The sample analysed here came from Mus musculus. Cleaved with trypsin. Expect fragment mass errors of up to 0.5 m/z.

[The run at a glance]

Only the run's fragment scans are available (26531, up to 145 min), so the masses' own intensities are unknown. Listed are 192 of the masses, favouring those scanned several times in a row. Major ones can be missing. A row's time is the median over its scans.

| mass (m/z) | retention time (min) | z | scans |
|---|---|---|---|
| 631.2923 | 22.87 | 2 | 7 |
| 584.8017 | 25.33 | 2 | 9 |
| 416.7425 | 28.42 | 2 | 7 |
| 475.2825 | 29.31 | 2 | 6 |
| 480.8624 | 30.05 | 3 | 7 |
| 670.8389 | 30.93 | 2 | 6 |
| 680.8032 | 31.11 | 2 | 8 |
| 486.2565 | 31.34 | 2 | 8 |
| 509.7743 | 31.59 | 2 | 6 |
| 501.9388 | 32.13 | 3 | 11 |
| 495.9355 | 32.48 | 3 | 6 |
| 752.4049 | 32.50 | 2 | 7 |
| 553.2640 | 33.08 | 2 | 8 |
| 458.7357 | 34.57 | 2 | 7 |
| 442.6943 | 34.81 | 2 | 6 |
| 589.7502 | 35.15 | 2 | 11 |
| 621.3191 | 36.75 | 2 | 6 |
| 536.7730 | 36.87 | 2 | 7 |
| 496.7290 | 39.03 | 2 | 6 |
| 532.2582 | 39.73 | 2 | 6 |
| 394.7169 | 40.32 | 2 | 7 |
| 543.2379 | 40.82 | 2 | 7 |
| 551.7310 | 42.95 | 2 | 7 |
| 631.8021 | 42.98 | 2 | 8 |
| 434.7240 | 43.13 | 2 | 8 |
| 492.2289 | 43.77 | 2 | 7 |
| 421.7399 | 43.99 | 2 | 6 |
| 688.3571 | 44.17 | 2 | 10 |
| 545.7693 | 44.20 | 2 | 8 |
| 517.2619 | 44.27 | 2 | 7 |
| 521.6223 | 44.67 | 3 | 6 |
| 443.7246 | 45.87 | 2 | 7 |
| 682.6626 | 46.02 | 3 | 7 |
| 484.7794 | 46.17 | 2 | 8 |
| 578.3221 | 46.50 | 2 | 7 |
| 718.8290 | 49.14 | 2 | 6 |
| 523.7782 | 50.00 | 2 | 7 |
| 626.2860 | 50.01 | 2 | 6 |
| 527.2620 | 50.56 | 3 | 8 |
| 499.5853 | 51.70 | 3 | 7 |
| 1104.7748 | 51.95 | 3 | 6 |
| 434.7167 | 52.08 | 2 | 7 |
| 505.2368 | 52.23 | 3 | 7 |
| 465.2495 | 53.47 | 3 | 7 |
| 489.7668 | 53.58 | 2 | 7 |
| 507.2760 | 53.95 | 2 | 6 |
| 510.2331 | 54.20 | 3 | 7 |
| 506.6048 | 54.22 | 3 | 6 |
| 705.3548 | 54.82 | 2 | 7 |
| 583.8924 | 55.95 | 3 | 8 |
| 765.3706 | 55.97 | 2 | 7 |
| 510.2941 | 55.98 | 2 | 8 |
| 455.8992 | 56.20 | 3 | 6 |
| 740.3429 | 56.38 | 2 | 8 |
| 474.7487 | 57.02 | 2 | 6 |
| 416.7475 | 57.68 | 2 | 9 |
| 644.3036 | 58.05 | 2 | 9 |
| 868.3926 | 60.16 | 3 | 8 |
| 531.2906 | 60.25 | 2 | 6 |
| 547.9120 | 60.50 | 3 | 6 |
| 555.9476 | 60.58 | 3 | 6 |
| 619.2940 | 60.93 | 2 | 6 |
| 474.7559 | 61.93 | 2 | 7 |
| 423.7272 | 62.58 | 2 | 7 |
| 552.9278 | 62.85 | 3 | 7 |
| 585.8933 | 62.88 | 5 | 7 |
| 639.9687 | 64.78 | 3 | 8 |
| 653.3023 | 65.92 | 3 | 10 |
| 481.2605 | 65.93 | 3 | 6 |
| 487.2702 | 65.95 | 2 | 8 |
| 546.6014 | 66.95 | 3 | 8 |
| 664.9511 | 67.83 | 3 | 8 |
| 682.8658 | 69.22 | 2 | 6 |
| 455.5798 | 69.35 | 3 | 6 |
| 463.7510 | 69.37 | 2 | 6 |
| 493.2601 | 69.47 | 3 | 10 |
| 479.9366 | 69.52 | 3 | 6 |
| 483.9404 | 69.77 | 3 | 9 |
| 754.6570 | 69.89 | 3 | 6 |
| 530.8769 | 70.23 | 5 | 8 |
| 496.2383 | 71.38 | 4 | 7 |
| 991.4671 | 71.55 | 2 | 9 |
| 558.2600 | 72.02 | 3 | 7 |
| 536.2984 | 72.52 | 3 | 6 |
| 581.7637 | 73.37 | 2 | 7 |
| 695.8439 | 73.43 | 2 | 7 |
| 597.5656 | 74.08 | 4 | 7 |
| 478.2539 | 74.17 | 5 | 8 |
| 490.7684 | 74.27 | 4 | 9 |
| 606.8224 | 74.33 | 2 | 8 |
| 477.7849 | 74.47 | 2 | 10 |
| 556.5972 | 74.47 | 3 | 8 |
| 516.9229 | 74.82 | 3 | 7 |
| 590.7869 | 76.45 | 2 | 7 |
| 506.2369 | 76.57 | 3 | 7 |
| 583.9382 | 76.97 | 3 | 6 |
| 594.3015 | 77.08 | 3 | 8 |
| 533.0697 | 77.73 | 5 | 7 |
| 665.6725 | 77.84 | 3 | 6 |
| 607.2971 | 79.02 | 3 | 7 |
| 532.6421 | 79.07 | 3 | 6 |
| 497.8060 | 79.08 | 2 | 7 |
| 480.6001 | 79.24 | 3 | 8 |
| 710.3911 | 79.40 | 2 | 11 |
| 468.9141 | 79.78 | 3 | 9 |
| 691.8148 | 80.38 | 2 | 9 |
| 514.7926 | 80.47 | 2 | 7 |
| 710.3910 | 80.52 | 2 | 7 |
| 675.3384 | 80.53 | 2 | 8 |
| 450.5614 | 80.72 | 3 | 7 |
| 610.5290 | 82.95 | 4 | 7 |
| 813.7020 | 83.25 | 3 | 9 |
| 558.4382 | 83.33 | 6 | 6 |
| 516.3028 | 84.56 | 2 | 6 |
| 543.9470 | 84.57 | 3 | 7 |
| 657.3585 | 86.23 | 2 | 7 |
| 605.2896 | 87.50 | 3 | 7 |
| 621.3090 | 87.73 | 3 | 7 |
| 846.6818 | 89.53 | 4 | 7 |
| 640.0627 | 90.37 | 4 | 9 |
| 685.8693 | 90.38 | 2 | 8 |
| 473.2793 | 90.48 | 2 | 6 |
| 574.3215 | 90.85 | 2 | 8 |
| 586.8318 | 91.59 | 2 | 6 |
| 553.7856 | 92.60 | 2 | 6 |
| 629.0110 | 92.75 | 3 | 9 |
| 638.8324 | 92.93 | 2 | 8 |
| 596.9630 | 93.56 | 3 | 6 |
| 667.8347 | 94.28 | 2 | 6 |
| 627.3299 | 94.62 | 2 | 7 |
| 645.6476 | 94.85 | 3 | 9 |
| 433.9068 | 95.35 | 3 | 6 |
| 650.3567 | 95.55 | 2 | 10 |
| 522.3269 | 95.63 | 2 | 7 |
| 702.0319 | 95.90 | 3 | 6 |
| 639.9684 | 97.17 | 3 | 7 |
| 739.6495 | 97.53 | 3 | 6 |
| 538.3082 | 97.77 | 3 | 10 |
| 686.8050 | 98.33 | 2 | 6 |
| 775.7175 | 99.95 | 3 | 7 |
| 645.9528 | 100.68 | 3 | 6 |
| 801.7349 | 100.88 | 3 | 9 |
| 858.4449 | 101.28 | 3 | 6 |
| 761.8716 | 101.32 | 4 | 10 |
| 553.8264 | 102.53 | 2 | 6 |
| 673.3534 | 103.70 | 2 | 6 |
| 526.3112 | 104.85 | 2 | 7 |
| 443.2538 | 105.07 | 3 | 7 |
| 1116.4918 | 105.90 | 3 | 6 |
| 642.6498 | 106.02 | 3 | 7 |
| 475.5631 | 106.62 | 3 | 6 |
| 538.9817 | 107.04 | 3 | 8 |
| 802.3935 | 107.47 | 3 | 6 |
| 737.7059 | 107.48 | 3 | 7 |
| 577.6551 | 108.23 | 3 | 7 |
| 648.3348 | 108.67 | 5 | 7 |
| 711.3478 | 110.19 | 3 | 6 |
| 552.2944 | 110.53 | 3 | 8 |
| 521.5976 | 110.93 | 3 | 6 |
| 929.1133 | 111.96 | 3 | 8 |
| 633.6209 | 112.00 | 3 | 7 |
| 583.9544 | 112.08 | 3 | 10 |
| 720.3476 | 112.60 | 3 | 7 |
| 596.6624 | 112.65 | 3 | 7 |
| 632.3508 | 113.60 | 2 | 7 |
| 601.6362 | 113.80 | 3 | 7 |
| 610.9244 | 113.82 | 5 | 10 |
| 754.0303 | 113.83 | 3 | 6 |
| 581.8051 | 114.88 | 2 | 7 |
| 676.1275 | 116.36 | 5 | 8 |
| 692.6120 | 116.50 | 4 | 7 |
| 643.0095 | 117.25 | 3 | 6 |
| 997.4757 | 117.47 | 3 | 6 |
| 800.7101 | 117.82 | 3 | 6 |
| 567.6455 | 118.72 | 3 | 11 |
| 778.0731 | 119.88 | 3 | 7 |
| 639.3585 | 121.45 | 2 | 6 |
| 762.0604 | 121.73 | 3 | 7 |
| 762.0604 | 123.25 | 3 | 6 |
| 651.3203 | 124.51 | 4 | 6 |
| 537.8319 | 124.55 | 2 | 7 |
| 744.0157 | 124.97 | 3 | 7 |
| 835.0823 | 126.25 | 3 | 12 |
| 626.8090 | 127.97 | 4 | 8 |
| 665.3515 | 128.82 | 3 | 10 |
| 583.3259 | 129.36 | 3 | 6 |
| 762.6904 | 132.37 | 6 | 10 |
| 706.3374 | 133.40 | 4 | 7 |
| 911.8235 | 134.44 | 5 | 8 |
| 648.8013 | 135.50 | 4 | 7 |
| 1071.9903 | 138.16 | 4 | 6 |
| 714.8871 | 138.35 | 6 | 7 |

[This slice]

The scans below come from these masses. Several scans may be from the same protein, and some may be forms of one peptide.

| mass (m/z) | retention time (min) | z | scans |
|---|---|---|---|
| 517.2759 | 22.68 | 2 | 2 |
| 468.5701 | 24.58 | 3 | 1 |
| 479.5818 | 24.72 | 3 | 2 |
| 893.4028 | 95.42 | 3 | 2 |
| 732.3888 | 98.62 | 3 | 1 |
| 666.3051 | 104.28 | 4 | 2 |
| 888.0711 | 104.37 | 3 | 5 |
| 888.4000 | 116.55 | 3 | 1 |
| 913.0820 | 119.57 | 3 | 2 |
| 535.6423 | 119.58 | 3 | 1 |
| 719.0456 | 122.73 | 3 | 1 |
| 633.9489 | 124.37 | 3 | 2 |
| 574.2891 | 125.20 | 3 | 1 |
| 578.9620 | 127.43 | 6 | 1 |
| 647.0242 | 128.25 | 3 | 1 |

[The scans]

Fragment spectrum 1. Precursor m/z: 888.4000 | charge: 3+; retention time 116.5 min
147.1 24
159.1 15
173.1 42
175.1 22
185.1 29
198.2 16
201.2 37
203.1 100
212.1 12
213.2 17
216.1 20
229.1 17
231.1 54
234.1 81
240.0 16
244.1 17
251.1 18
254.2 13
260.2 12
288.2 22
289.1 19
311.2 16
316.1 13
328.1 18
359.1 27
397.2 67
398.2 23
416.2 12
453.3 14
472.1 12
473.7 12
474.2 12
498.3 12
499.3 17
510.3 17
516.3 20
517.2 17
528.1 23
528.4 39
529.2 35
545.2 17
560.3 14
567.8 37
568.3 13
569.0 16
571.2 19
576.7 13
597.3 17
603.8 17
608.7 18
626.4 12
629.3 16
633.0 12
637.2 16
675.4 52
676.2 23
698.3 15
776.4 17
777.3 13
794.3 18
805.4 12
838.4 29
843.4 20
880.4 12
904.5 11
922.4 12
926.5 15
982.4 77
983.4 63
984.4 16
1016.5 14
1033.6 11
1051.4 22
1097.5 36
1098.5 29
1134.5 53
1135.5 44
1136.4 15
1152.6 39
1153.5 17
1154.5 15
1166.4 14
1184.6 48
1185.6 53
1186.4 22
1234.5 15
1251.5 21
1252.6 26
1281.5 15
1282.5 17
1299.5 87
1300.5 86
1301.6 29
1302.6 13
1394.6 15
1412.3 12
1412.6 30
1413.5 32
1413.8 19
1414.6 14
First choice: TEQN(deam)YKNTATVLDSDGSYFMYSK
Probability: 0.90
Alternative assignments: -
From: Ig gamma-2A chain C region secreted form (P01864)
Peak labels:
147.1 y1
203.1 a2
213.2 b2-H2O
231.1 b2
234.1 y2
359.1 b3
397.2 y3
398.2 y3 M+1
474.2 b4
510.3 y4-H2O
528.4 y4
626.4 b11^2+
675.4 y5
676.2 y5 M+1
838.4 y6
904.5 b17-H2O^2+
982.4 y8
1097.5 y9
1098.5 y9 M+1
1152.6 b10
1153.5 b10 M+1
1184.6 y10
1282.5 y11-NH3
1299.5 y11
1300.5 y11 M+1
1412.6 y12
1413.5 y12 M+1

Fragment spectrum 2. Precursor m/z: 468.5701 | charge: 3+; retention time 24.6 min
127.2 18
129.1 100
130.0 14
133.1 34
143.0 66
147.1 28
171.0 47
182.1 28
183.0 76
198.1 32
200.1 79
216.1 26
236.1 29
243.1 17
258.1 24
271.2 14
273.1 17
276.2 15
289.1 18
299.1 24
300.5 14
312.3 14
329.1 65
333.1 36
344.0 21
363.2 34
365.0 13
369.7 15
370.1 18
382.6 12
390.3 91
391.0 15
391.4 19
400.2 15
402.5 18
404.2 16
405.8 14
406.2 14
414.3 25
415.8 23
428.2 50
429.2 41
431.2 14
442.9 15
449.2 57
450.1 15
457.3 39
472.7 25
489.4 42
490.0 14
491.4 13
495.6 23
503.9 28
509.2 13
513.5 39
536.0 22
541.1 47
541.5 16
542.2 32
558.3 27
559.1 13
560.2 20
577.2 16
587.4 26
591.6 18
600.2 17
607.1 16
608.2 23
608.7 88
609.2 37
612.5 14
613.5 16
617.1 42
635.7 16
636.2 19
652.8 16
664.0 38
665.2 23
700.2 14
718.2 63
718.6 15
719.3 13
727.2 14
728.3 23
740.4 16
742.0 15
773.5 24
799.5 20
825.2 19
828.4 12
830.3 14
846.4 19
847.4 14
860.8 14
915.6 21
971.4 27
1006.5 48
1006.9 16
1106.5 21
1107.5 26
First choice: VAQVC(cam)KNDVGGEK
Probability: 0.99
Alternative assignments: -
From: Semaphorin-4A (Sema4a, Q62178)
Peak labels:
129.1 y1-H2O
143.0 a2
147.1 y1
171.0 b2
258.1 y2-H2O
271.2 a3
276.2 y2
299.1 b3
333.1 y3
390.3 y4
489.4 y5
503.9 y9^2+
558.3 b5
617.1 y11^2+
652.8 y12^2+
718.2 y7
846.4 y8
1006.5 y9

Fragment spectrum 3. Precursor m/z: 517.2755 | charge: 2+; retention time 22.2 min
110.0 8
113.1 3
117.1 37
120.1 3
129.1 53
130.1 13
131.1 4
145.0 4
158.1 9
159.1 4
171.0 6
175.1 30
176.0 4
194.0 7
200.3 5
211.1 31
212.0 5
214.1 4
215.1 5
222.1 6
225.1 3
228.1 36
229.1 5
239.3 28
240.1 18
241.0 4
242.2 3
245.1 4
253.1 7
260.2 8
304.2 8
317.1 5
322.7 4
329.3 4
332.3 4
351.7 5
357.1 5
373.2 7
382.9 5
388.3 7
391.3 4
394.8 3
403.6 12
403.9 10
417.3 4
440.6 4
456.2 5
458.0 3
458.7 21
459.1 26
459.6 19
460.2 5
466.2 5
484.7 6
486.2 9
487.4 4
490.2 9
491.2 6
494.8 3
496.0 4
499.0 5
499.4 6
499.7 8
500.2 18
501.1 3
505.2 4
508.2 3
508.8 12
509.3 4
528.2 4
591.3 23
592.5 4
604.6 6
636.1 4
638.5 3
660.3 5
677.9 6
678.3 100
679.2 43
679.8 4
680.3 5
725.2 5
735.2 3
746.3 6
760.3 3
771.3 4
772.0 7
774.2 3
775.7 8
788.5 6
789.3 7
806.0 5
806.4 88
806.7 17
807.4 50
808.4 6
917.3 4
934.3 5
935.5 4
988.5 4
First choice: VQKSTWER
Probability: 0.99
Alternative assignments: -
From: Ig gamma-2A chain C region secreted form (P01864)
Peak labels:
158.1 y1-NH3
175.1 y1
211.1 b2-NH3
228.1 b2
304.2 y2
403.6 y6^2+
490.2 y3
591.3 y4
592.5 y4 M+1
660.3 y5-H2O
678.3 y5
679.2 y5 M+1
788.5 y6-H2O
789.3 y6-NH3
806.4 y6

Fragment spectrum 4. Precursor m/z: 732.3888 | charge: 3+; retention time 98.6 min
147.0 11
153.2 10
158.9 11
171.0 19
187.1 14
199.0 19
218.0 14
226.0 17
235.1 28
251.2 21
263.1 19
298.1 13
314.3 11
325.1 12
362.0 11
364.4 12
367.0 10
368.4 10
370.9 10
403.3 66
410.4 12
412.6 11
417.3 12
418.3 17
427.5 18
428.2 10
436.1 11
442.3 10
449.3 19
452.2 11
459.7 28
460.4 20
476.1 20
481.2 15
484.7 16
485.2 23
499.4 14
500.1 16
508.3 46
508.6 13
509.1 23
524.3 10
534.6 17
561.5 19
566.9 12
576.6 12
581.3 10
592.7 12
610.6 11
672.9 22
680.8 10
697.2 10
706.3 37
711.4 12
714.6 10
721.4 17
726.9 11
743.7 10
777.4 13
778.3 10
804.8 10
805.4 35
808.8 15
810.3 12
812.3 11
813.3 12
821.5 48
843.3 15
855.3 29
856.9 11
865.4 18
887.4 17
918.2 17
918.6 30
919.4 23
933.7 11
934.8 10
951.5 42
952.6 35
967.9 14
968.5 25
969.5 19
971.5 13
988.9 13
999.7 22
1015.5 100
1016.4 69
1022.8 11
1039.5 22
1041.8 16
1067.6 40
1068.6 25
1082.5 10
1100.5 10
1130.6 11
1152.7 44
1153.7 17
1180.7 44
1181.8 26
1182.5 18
First choice: GPVRAPQVYVLPPPAEEM(ox)TK
Probability: 0.99
Alternative assignments: -
From: Ig gamma-2A chain C region secreted form (P01864)
Peak labels:
403.3 b8^2+
481.2 b5
484.7 b9^2+
508.3 y9^2+
524.3 y4
534.6 b10^2+
706.3 b7 or y6-H2O
777.4 a8
805.4 b8
821.5 y7
968.5 b9
969.5 b9 M+1
971.5 y17^2+
1015.5 y9
1016.4 y9 M+1
1067.6 b10
1068.6 b10 M+1
1180.7 b11
1181.8 b11 M+1

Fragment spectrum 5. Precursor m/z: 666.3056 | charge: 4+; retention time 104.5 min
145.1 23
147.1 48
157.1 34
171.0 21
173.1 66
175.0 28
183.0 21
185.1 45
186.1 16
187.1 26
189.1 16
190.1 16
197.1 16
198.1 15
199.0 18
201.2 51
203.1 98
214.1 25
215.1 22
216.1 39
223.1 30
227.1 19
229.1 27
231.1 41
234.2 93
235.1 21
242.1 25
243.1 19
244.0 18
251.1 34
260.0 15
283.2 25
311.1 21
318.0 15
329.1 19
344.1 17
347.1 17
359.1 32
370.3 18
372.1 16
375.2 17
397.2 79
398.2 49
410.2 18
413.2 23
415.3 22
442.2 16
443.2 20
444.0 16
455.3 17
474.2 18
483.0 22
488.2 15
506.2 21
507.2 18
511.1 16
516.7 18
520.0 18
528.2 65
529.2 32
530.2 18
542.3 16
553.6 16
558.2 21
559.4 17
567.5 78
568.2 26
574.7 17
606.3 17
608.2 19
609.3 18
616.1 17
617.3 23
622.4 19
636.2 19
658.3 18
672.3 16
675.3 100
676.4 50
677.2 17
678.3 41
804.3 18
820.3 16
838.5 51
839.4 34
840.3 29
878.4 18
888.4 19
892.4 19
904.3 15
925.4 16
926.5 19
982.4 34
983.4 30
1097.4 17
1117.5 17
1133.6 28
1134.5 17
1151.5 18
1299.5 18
Relative to scan 1, the neutral mass is about 0.98 Da lighter. The peaks in common include that scan's y2, y3, y4, y5, y6, y8, y9 and y11.
First choice: TEQNYKNTATVLDSDGSYFMYSK
Probability: 0.99
Alternative assignments: -
From: Ig gamma-2A chain C region secreted form (P01864)
Peak labels:
147.1 y1
203.1 a2
231.1 b2
234.2 y2
359.1 b3
397.2 y3
528.2 y4
608.2 a5
636.2 b5
658.3 y5-NH3
675.3 y5
676.4 y5 M+1
838.5 y6
839.4 y6 M+1
878.4 b7
925.4 y7
982.4 y8
1097.4 y9
1133.6 b10-H2O or b20^2+
1151.5 b10
1299.5 y11

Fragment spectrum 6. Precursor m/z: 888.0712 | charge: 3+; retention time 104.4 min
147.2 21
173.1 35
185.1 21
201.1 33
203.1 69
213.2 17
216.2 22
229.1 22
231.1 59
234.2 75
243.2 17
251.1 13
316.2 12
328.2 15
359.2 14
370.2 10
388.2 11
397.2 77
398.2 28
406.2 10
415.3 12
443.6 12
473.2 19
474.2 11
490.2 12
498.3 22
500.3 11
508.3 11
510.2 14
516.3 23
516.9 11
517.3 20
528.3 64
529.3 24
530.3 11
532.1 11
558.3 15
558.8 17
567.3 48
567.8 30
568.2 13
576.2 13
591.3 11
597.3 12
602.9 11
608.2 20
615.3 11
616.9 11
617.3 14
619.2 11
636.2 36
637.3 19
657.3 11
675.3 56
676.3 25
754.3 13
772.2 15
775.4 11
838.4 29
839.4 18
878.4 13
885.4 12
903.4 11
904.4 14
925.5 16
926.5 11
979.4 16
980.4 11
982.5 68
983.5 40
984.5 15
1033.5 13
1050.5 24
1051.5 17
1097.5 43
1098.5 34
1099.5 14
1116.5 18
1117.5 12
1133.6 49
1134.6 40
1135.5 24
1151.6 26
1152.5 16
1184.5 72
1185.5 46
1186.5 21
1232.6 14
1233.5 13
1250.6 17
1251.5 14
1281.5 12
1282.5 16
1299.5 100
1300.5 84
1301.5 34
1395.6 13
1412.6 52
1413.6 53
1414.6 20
Same neutral mass as scan 5, in a different charge state and at about the same time. The peaks in common include scan 5's y3, y4, y5, y6, y7, y8, y9 and y11.
First choice: TEQNYKNTATVLDSDGSYFMYSK
Probability: 0.99
Alternative assignments: -
From: Ig gamma-2A chain C region secreted form (P01864)
Peak labels:
147.2 y1
203.1 a2
216.2 y2-H2O
231.1 b2
234.2 y2
359.2 b3
397.2 y3
398.2 y3 M+1
473.2 b4
490.2 b8^2+
510.2 y4-H2O
528.3 y4
529.3 y4 M+1
616.9 b11-H2O^2+
619.2 b5-NH3
636.2 b5
637.3 b5 M+1
657.3 y5-H2O
675.3 y5
676.3 y5 M+1
838.4 y6
839.4 y6 M+1
878.4 b7
925.5 y7
926.5 y7 M+1
979.4 b8
980.4 b8 M+1
982.5 y8
983.5 y8 M+1
1033.5 b9-NH3
1050.5 b9
1051.5 b9 M+1
1097.5 y9
1098.5 y9 M+1
1133.6 b20^2+
1151.6 b10
1184.5 y10
1185.5 y10 M+1
1232.6 b11-H2O
1233.5 b11-H2O M+1
1250.6 b11
1251.5 b11 M+1
1281.5 y11-H2O or y22^2+
1282.5 y11-NH3
1299.5 y11
1300.5 y11 M+1
1395.6 y12-NH3
1412.6 y12
1413.6 y12 M+1

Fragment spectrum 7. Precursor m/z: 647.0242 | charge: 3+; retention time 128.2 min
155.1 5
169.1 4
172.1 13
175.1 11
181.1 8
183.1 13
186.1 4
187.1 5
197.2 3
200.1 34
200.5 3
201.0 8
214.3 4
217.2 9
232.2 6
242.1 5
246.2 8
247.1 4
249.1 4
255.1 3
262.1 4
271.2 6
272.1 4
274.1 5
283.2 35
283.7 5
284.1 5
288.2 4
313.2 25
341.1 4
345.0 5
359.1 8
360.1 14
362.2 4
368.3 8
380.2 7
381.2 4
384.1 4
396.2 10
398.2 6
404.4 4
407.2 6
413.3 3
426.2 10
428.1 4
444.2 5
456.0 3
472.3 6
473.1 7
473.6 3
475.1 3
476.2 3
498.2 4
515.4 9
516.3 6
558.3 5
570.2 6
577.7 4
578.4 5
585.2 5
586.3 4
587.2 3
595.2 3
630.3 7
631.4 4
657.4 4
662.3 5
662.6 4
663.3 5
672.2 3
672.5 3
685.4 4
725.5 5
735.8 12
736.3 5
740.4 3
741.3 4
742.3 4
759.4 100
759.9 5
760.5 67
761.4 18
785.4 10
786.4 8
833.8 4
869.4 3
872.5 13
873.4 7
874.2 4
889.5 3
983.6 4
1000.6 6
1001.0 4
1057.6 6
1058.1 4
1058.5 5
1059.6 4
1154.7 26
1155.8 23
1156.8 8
First choice: AQLLC(cam)AQPGQLPFNIIR
Probability: 0.99
Alternative assignments: -
From: Semaphorin-4A (Sema4a, Q62178)
Peak labels:
172.1 a2
175.1 y1
183.1 b2-NH3
200.1 b2
288.2 y2
313.2 b3
426.2 b4
515.4 y4
657.4 b6
662.3 y5
759.4 y6
785.4 b7
872.5 y7
873.4 y7 M+1
1000.6 y8
1057.6 y9
1154.7 y10
1155.8 y10 M+1

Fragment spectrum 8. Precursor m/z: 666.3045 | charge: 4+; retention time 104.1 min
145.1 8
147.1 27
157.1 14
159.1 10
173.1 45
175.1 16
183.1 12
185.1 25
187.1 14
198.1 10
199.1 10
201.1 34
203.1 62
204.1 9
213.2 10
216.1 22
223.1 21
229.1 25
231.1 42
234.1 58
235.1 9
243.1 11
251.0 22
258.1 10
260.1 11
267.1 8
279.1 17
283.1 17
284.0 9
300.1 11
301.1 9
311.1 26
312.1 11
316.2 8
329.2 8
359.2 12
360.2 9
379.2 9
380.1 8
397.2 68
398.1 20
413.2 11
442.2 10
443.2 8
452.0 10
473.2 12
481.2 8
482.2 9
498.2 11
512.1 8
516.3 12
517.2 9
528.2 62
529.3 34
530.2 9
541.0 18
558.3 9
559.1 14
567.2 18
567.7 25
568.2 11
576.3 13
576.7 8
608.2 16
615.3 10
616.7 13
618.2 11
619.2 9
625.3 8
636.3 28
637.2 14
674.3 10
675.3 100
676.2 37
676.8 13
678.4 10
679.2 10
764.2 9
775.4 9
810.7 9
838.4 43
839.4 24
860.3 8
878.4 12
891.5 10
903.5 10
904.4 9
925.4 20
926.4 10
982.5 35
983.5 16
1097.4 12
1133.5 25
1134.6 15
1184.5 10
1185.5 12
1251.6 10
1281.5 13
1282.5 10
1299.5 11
The same neutral mass as scan 6, at another charge and at about the same time. Shared peaks include that scan's y4, y5, y6, y7, y8, y9, y10 and y11.
First choice: TEQNYKNTATVLDSDGSYFMYSK
Probability: 0.99
Alternative assignments: -
From: Ig gamma-2A chain C region secreted form (P01864)
Peak labels:
147.1 y1
203.1 a2
216.1 y2-H2O
231.1 b2
234.1 y2
359.2 b3
379.2 y3-H2O
397.2 y3
398.1 y3 M+1
473.2 b4
528.2 y4
576.3 b10^2+
608.2 a5
618.2 b5-H2O
636.3 b5
637.2 b5 M+1
675.3 y5
676.2 y5 M+1
838.4 y6
839.4 y6 M+1
878.4 b7
925.4 y7
926.4 y7 M+1
982.5 y8
983.5 y8 M+1
1097.4 y9
1133.5 b20^2+ or b10-H2O
1184.5 y10
1299.5 y11

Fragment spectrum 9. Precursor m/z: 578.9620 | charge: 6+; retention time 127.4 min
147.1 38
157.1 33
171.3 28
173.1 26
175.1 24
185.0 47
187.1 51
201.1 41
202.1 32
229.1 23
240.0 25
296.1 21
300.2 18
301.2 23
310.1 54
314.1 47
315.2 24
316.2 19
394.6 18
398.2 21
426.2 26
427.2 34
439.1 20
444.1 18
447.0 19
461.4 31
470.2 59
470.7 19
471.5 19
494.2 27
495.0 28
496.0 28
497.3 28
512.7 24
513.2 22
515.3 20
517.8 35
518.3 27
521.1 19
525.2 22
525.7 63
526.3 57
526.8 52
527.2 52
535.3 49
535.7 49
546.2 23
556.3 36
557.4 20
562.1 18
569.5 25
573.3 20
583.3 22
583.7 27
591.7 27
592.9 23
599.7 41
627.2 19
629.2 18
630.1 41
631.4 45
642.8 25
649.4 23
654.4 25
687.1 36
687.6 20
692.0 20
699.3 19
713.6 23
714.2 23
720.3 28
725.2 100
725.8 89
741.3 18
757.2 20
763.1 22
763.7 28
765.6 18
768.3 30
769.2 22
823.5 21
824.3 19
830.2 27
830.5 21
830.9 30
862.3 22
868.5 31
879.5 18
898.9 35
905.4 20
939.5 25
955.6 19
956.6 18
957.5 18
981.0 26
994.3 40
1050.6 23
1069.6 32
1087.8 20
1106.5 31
First choice: not identified

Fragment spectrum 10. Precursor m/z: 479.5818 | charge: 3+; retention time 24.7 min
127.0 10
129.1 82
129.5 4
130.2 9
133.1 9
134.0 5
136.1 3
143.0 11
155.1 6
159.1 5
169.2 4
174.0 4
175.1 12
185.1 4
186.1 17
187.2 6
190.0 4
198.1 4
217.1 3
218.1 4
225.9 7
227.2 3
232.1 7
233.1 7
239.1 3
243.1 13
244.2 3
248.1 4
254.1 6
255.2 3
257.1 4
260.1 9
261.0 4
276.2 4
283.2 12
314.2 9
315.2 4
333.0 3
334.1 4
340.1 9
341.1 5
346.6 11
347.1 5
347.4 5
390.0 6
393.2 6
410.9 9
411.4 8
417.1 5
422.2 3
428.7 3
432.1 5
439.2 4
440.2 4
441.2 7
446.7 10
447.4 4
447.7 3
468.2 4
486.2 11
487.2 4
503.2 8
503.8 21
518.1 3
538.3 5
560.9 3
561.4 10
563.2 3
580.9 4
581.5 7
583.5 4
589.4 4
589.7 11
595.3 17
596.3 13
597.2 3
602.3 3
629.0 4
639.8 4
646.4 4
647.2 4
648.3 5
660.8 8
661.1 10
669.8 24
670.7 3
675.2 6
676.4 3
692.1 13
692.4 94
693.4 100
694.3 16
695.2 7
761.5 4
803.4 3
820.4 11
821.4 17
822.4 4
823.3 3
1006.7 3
First choice: VC(cam)GN(deam)GKKPGVYTR
Probability: 0.90
Alternative assignments: -
From: Complement factor D (Cfd, P03953)
Peak labels:
136.1 imm Y
175.1 y1
232.1 a2
260.1 b2
276.2 y2
346.6 y6^2+
410.9 y7^2+
432.1 b4
439.2 y3
446.7 y12^3+
503.8 y9^2+
538.3 y4
560.9 y10^2+
589.7 y11^2+
595.3 y5
660.8 y12-NH3^2+ or y12-H2O^2+
669.8 y12^2+
692.4 y6
820.4 y7

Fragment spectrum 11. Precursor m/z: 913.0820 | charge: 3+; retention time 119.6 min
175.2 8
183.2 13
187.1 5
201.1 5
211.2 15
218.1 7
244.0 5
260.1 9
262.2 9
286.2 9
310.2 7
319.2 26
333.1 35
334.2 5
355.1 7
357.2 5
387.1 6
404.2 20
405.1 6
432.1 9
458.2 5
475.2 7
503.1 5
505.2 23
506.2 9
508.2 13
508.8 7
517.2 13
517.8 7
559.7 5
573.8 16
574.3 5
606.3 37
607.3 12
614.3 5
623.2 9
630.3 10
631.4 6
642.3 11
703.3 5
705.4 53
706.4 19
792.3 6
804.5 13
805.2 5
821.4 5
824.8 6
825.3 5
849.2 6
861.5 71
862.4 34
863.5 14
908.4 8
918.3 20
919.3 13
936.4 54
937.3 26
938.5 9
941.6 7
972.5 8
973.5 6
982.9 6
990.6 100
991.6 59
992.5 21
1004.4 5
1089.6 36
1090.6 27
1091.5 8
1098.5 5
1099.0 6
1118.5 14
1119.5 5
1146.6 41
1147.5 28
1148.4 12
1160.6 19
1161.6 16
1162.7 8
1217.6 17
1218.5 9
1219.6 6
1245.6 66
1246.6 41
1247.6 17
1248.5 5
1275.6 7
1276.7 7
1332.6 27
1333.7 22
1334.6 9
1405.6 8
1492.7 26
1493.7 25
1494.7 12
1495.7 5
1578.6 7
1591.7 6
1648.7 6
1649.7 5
First choice: DTC(cam)RGDSGSPLVC(cam)GDAVEGVVTWGSR
Probability: 0.99
Alternative assignments: -
From: Complement factor D (Cfd, P03953)
Peak labels:
175.2 y1
262.2 y2
319.2 y3
505.2 y4 or a4
517.2 b10^2+
573.8 b11^2+
606.3 y5
607.3 y5 M+1
623.2 b12^2+
703.3 b13^2+
705.4 y6
706.4 y6 M+1
792.3 b7
804.5 y7
821.4 a8
824.8 b16^2+
849.2 b8
861.5 y8
862.4 y8 M+1
908.4 a9
918.3 b9-H2O
936.4 b9
937.3 b9 M+1
972.5 y9-H2O
990.6 y9
991.6 y9 M+1
1089.6 y10
1090.6 y10 M+1
1118.5 a11
1146.6 b11
1147.5 b11 M+1
1160.6 y11
1161.6 y11 M+1
1217.6 a12
1245.6 b12
1246.6 b12 M+1
1275.6 y12
1276.7 y12 M+1
1332.6 y13
1333.7 y13 M+1
1405.6 b13
1492.7 y14
1493.7 y14 M+1
1591.7 y15
1648.7 b16
1649.7 b16 M+1

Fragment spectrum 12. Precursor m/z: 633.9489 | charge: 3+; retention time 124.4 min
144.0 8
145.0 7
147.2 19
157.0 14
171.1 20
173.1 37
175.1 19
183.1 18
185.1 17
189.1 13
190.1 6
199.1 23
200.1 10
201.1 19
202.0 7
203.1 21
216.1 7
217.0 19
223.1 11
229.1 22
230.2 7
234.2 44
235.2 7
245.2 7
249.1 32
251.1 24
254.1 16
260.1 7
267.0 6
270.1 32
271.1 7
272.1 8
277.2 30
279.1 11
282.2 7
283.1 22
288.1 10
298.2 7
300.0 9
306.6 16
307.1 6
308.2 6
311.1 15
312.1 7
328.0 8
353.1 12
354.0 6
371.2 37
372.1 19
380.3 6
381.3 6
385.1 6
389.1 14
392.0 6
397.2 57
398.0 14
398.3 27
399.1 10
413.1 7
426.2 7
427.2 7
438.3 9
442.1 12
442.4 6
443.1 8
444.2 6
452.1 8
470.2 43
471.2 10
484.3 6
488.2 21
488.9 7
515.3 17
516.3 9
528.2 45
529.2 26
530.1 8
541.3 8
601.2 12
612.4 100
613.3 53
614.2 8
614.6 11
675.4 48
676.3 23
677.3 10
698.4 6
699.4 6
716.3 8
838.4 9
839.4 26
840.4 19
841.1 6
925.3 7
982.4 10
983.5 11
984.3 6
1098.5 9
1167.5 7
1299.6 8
Compared with scan 1, the neutral mass is about 763.35 Da lighter. Shared peaks include that scan's y1, y2, y3, y4, y5, y6, y8 and y11. Moved by the same mass: scan 1's b10 to 389.1 (b4 here).
First choice: N(deam)TATVLDSDGSYFMYSK
Probability: 0.95
Alternative assignments: -
From: Ig gamma-2A chain C region secreted form (P01864)
Peak labels:
147.2 y1
189.1 a2
199.1 b2-H2O or y3^2+
216.1 y2-H2O
217.0 b2
234.2 y2
260.1 a3
270.1 b3-H2O
288.1 b3
371.2 b4-H2O
380.3 y3-NH3
389.1 b4
397.2 y3
470.2 b5-H2O
488.2 b5
528.2 y4
601.2 b6
675.4 y5
676.3 y5 M+1
699.4 b7-NH3
716.3 b7
838.4 y6
925.3 y7
982.4 y8
1167.5 y10-NH3
1299.6 y11

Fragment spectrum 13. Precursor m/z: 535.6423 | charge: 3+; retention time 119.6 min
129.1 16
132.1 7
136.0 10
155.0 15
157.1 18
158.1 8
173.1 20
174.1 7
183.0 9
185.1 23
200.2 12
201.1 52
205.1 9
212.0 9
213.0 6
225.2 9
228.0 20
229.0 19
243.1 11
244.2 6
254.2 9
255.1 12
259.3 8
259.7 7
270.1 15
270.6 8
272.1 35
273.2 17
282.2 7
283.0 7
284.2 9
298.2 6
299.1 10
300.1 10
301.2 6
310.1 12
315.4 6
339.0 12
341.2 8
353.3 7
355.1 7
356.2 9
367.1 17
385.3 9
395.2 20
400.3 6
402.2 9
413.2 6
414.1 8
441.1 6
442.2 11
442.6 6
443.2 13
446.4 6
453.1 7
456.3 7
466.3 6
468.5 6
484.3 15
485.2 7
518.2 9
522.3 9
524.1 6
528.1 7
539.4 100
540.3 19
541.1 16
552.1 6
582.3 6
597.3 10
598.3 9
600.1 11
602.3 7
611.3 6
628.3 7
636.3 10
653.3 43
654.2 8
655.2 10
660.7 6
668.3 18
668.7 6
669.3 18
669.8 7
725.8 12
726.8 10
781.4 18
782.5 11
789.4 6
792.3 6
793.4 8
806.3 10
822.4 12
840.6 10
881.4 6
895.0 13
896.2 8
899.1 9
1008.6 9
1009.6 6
First choice: EAVLALNIQNPGIPR
Probability: 0.99
Alternative assignments: -
From: Semaphorin-4A (Sema4a, Q62178)
Peak labels:
157.1 y1-H2O
173.1 a2
201.1 b2
254.2 y2-H2O
272.1 y2
282.2 b3-H2O
300.1 b3
356.2 b7^2+
385.3 y3
395.2 b4-H2O
413.2 b4
442.2 y4
456.3 a5
466.3 b5-H2O
484.3 b5
522.3 y5-NH3
539.4 y5
540.3 y5 M+1
582.3 b11^2+
597.3 b6 or y11^2+
653.3 y6
654.2 y6 M+1
781.4 y7
782.5 y7 M+1
1008.6 y9
1009.6 y9 M+1

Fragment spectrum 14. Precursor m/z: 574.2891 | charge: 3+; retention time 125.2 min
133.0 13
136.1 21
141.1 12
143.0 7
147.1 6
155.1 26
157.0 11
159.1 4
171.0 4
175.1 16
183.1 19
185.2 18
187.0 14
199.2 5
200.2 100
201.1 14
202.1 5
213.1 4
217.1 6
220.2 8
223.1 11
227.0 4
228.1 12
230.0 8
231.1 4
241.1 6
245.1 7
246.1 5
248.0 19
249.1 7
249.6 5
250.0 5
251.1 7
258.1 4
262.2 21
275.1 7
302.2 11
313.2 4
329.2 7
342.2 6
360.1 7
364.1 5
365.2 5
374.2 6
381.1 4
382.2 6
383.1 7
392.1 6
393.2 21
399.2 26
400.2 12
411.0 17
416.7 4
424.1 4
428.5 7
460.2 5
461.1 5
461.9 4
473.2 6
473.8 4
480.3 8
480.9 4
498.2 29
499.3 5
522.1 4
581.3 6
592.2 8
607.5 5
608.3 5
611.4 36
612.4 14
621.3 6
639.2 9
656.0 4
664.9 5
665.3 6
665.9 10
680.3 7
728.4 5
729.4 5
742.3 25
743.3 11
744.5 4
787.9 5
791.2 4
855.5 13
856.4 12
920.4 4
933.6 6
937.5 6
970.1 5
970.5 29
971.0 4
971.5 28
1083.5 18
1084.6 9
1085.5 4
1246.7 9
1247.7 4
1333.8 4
First choice: NIC(cam)SYIDLMLVHSR
Probability: 0.99
Alternative assignments: -
From: N-acetyllactosaminide beta-1,3-N-acetylglucosaminyltransferase 2 (B3GNT2, Q9Z222)
Peak labels:
136.1 imm Y
157.0 y1-H2O
175.1 y1
200.2 a2
228.1 b2
249.6 y4^2+
262.2 y2
360.1 a3
382.2 y3-NH3
399.2 y3
480.3 y4-H2O
498.2 y4
499.3 y4 M+1
611.4 y5
742.3 y6
743.3 y6 M+1
855.5 y7
970.5 y8
1083.5 y9
1084.6 y9 M+1
1246.7 y10
1247.7 y10 M+1
1333.8 y11

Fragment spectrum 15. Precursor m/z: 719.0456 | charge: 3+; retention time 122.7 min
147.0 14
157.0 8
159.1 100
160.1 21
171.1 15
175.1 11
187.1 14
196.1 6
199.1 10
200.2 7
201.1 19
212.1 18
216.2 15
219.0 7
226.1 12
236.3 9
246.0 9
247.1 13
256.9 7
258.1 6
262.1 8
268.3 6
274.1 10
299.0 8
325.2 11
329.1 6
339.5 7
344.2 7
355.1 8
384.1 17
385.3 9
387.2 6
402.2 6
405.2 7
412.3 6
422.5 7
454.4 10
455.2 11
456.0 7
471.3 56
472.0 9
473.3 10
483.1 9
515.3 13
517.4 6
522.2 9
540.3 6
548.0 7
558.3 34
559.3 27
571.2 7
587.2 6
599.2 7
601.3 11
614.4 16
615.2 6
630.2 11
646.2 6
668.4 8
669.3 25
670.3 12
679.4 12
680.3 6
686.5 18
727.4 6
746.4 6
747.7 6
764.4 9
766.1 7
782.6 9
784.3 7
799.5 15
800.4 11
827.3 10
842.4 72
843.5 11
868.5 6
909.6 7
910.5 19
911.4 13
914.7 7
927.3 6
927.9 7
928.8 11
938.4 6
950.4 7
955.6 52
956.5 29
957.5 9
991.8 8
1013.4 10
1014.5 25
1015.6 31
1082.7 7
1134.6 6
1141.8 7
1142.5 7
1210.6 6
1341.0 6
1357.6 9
First choice: KPQEMIDIWSQLQSPNLK
Probability: 0.99
Alternative assignments: -
From: N-acetyllactosaminide beta-1,3-N-acetylglucosaminyltransferase 2 (B3GNT2, Q9Z222)
Peak labels:
147.0 y1
159.1 imm W
226.1 b2
236.3 y4^2+
455.2 a4
471.3 y4
483.1 b4
540.3 y5-H2O
558.3 y5
571.2 b9^2+
601.3 y10^2+
614.4 b5
615.2 b5 M+1
668.4 y6-H2O
686.5 y6
727.4 b6
799.5 y7
842.4 b7
843.5 b7 M+1
909.6 y8-H2O
910.5 y8-NH3
911.4 y8-NH3 M+1
938.4 b8-NH3
955.6 b8
956.5 b8 M+1
1014.5 y9
1210.6 b10-H2O

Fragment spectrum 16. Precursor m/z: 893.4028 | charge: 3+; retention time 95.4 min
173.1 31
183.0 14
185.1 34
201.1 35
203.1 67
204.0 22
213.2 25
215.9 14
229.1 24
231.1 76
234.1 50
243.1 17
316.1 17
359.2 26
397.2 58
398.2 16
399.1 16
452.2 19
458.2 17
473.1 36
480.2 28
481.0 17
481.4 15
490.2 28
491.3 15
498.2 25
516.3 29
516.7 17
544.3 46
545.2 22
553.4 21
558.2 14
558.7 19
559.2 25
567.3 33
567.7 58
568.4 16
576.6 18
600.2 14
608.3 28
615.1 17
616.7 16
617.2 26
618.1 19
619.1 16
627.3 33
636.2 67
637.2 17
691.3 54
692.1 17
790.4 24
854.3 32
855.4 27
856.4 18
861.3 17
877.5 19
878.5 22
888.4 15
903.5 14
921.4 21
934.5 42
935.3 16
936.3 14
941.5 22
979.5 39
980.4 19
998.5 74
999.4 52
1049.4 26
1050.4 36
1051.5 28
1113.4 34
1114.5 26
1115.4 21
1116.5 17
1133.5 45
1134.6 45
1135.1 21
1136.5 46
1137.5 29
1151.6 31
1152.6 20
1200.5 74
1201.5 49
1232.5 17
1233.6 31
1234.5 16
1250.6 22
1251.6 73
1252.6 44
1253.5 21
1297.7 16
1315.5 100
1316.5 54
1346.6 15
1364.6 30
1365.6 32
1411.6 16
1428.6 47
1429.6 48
Relative to scan 5, this peptide measures about 15.99 Da heavier. The peaks in common include scan 5's b2, b3, b5, b7, b10, y2 and y3. Shifted by that mass: that scan's y4 to 544.3, y5 to 691.3, y6 to 854.3, y7 to 941.5, y8 to 998.5.
First choice: TEQNYKNTATVLDSDGSYFM(ox)YSK
Probability: 0.99
Alternative assignments: -
From: Ig gamma-2A chain C region secreted form (P01864)
Peak labels:
203.1 a2
213.2 b2-H2O
231.1 b2
234.1 y2
359.2 b3
397.2 y3
398.2 y3 M+1
473.1 b4
490.2 b8^2+
544.3 y4
545.2 y4 M+1
636.2 b5
637.2 b5 M+1
691.3 y5
692.1 y5 M+1
854.3 y6
861.3 b7-NH3
878.5 b7
941.5 y7
979.5 b8
998.5 y8
999.4 y8 M+1
1050.4 b9
1051.5 b9 M+1
1113.4 y9
1114.5 y9 M+1
1133.5 b10-H2O
1151.6 b10
1152.6 b10 M+1
1200.5 y10
1201.5 y10 M+1
1250.6 b11
1315.5 y11
1316.5 y11 M+1
1428.6 y12
1429.6 y12 M+1

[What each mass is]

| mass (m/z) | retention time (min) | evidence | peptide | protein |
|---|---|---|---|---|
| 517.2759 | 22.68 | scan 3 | VQKSTWER | Ig gamma-2A chain C region secreted form (P01864) |
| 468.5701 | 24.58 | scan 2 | VAQVC(cam)KNDVGGEK | Sema4a |
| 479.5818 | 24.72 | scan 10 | VC(cam)GN(deam)GKKPGVYTR | Cfd |
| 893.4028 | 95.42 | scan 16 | TEQNYKNTATVLDSDGSYFM(ox)YSK | Ig gamma-2A chain C region secreted form (P01864) |
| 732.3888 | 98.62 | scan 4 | GPVRAPQVYVLPPPAEEM(ox)TK | Ig gamma-2A chain C region secreted form (P01864) |
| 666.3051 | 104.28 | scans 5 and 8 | TEQNYKNTATVLDSDGSYFMYSK | Ig gamma-2A chain C region secreted form (P01864) |
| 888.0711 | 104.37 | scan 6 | TEQNYKNTATVLDSDGSYFMYSK | Ig gamma-2A chain C region secreted form (P01864) |
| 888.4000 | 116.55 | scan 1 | TEQN(deam)YKNTATVLDSDGSYFMYSK | Ig gamma-2A chain C region secreted form (P01864) |
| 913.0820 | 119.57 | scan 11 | DTC(cam)RGDSGSPLVC(cam)GDAVEGVVTWGSR | Cfd |
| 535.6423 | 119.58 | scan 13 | EAVLALNIQNPGIPR | Sema4a |
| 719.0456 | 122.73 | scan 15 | KPQEMIDIWSQLQSPNLK | B3GNT2 |
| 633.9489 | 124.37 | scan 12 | N(deam)TATVLDSDGSYFMYSK | Ig gamma-2A chain C region secreted form (P01864) |
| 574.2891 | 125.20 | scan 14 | NIC(cam)SYIDLMLVHSR | B3GNT2 |
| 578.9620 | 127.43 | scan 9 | not assigned | - |
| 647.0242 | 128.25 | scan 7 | AQLLC(cam)AQPGQLPFNIIR | Sema4a |

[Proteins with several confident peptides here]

- Scans 1, 3, 4, 5, 6, 8, 12 and 16: 4 peptides of Ig gamma-2A chain C region secreted form (P01864). These scans cover residues 229-248, 275-297 and 300-307 of its 335 residues.
- Scans 2, 7 and 13: 3 peptides of Semaphorin-4A (Sema4a, Q62178). These scans cover residues 82-96, 265-277 and 289-305 of its 760 residues.
- Scans 10 and 11: 2 peptides of Complement factor D (Cfd, P03953). These scans cover residues 203-241 of its 259 residues.
- Scans 14 and 15: 2 peptides of N-acetyllactosaminide beta-1,3-N-acetylglucosaminyltransferase 2 (B3GNT2, Q9Z222). These scans cover residues 365-396 of its 397 residues.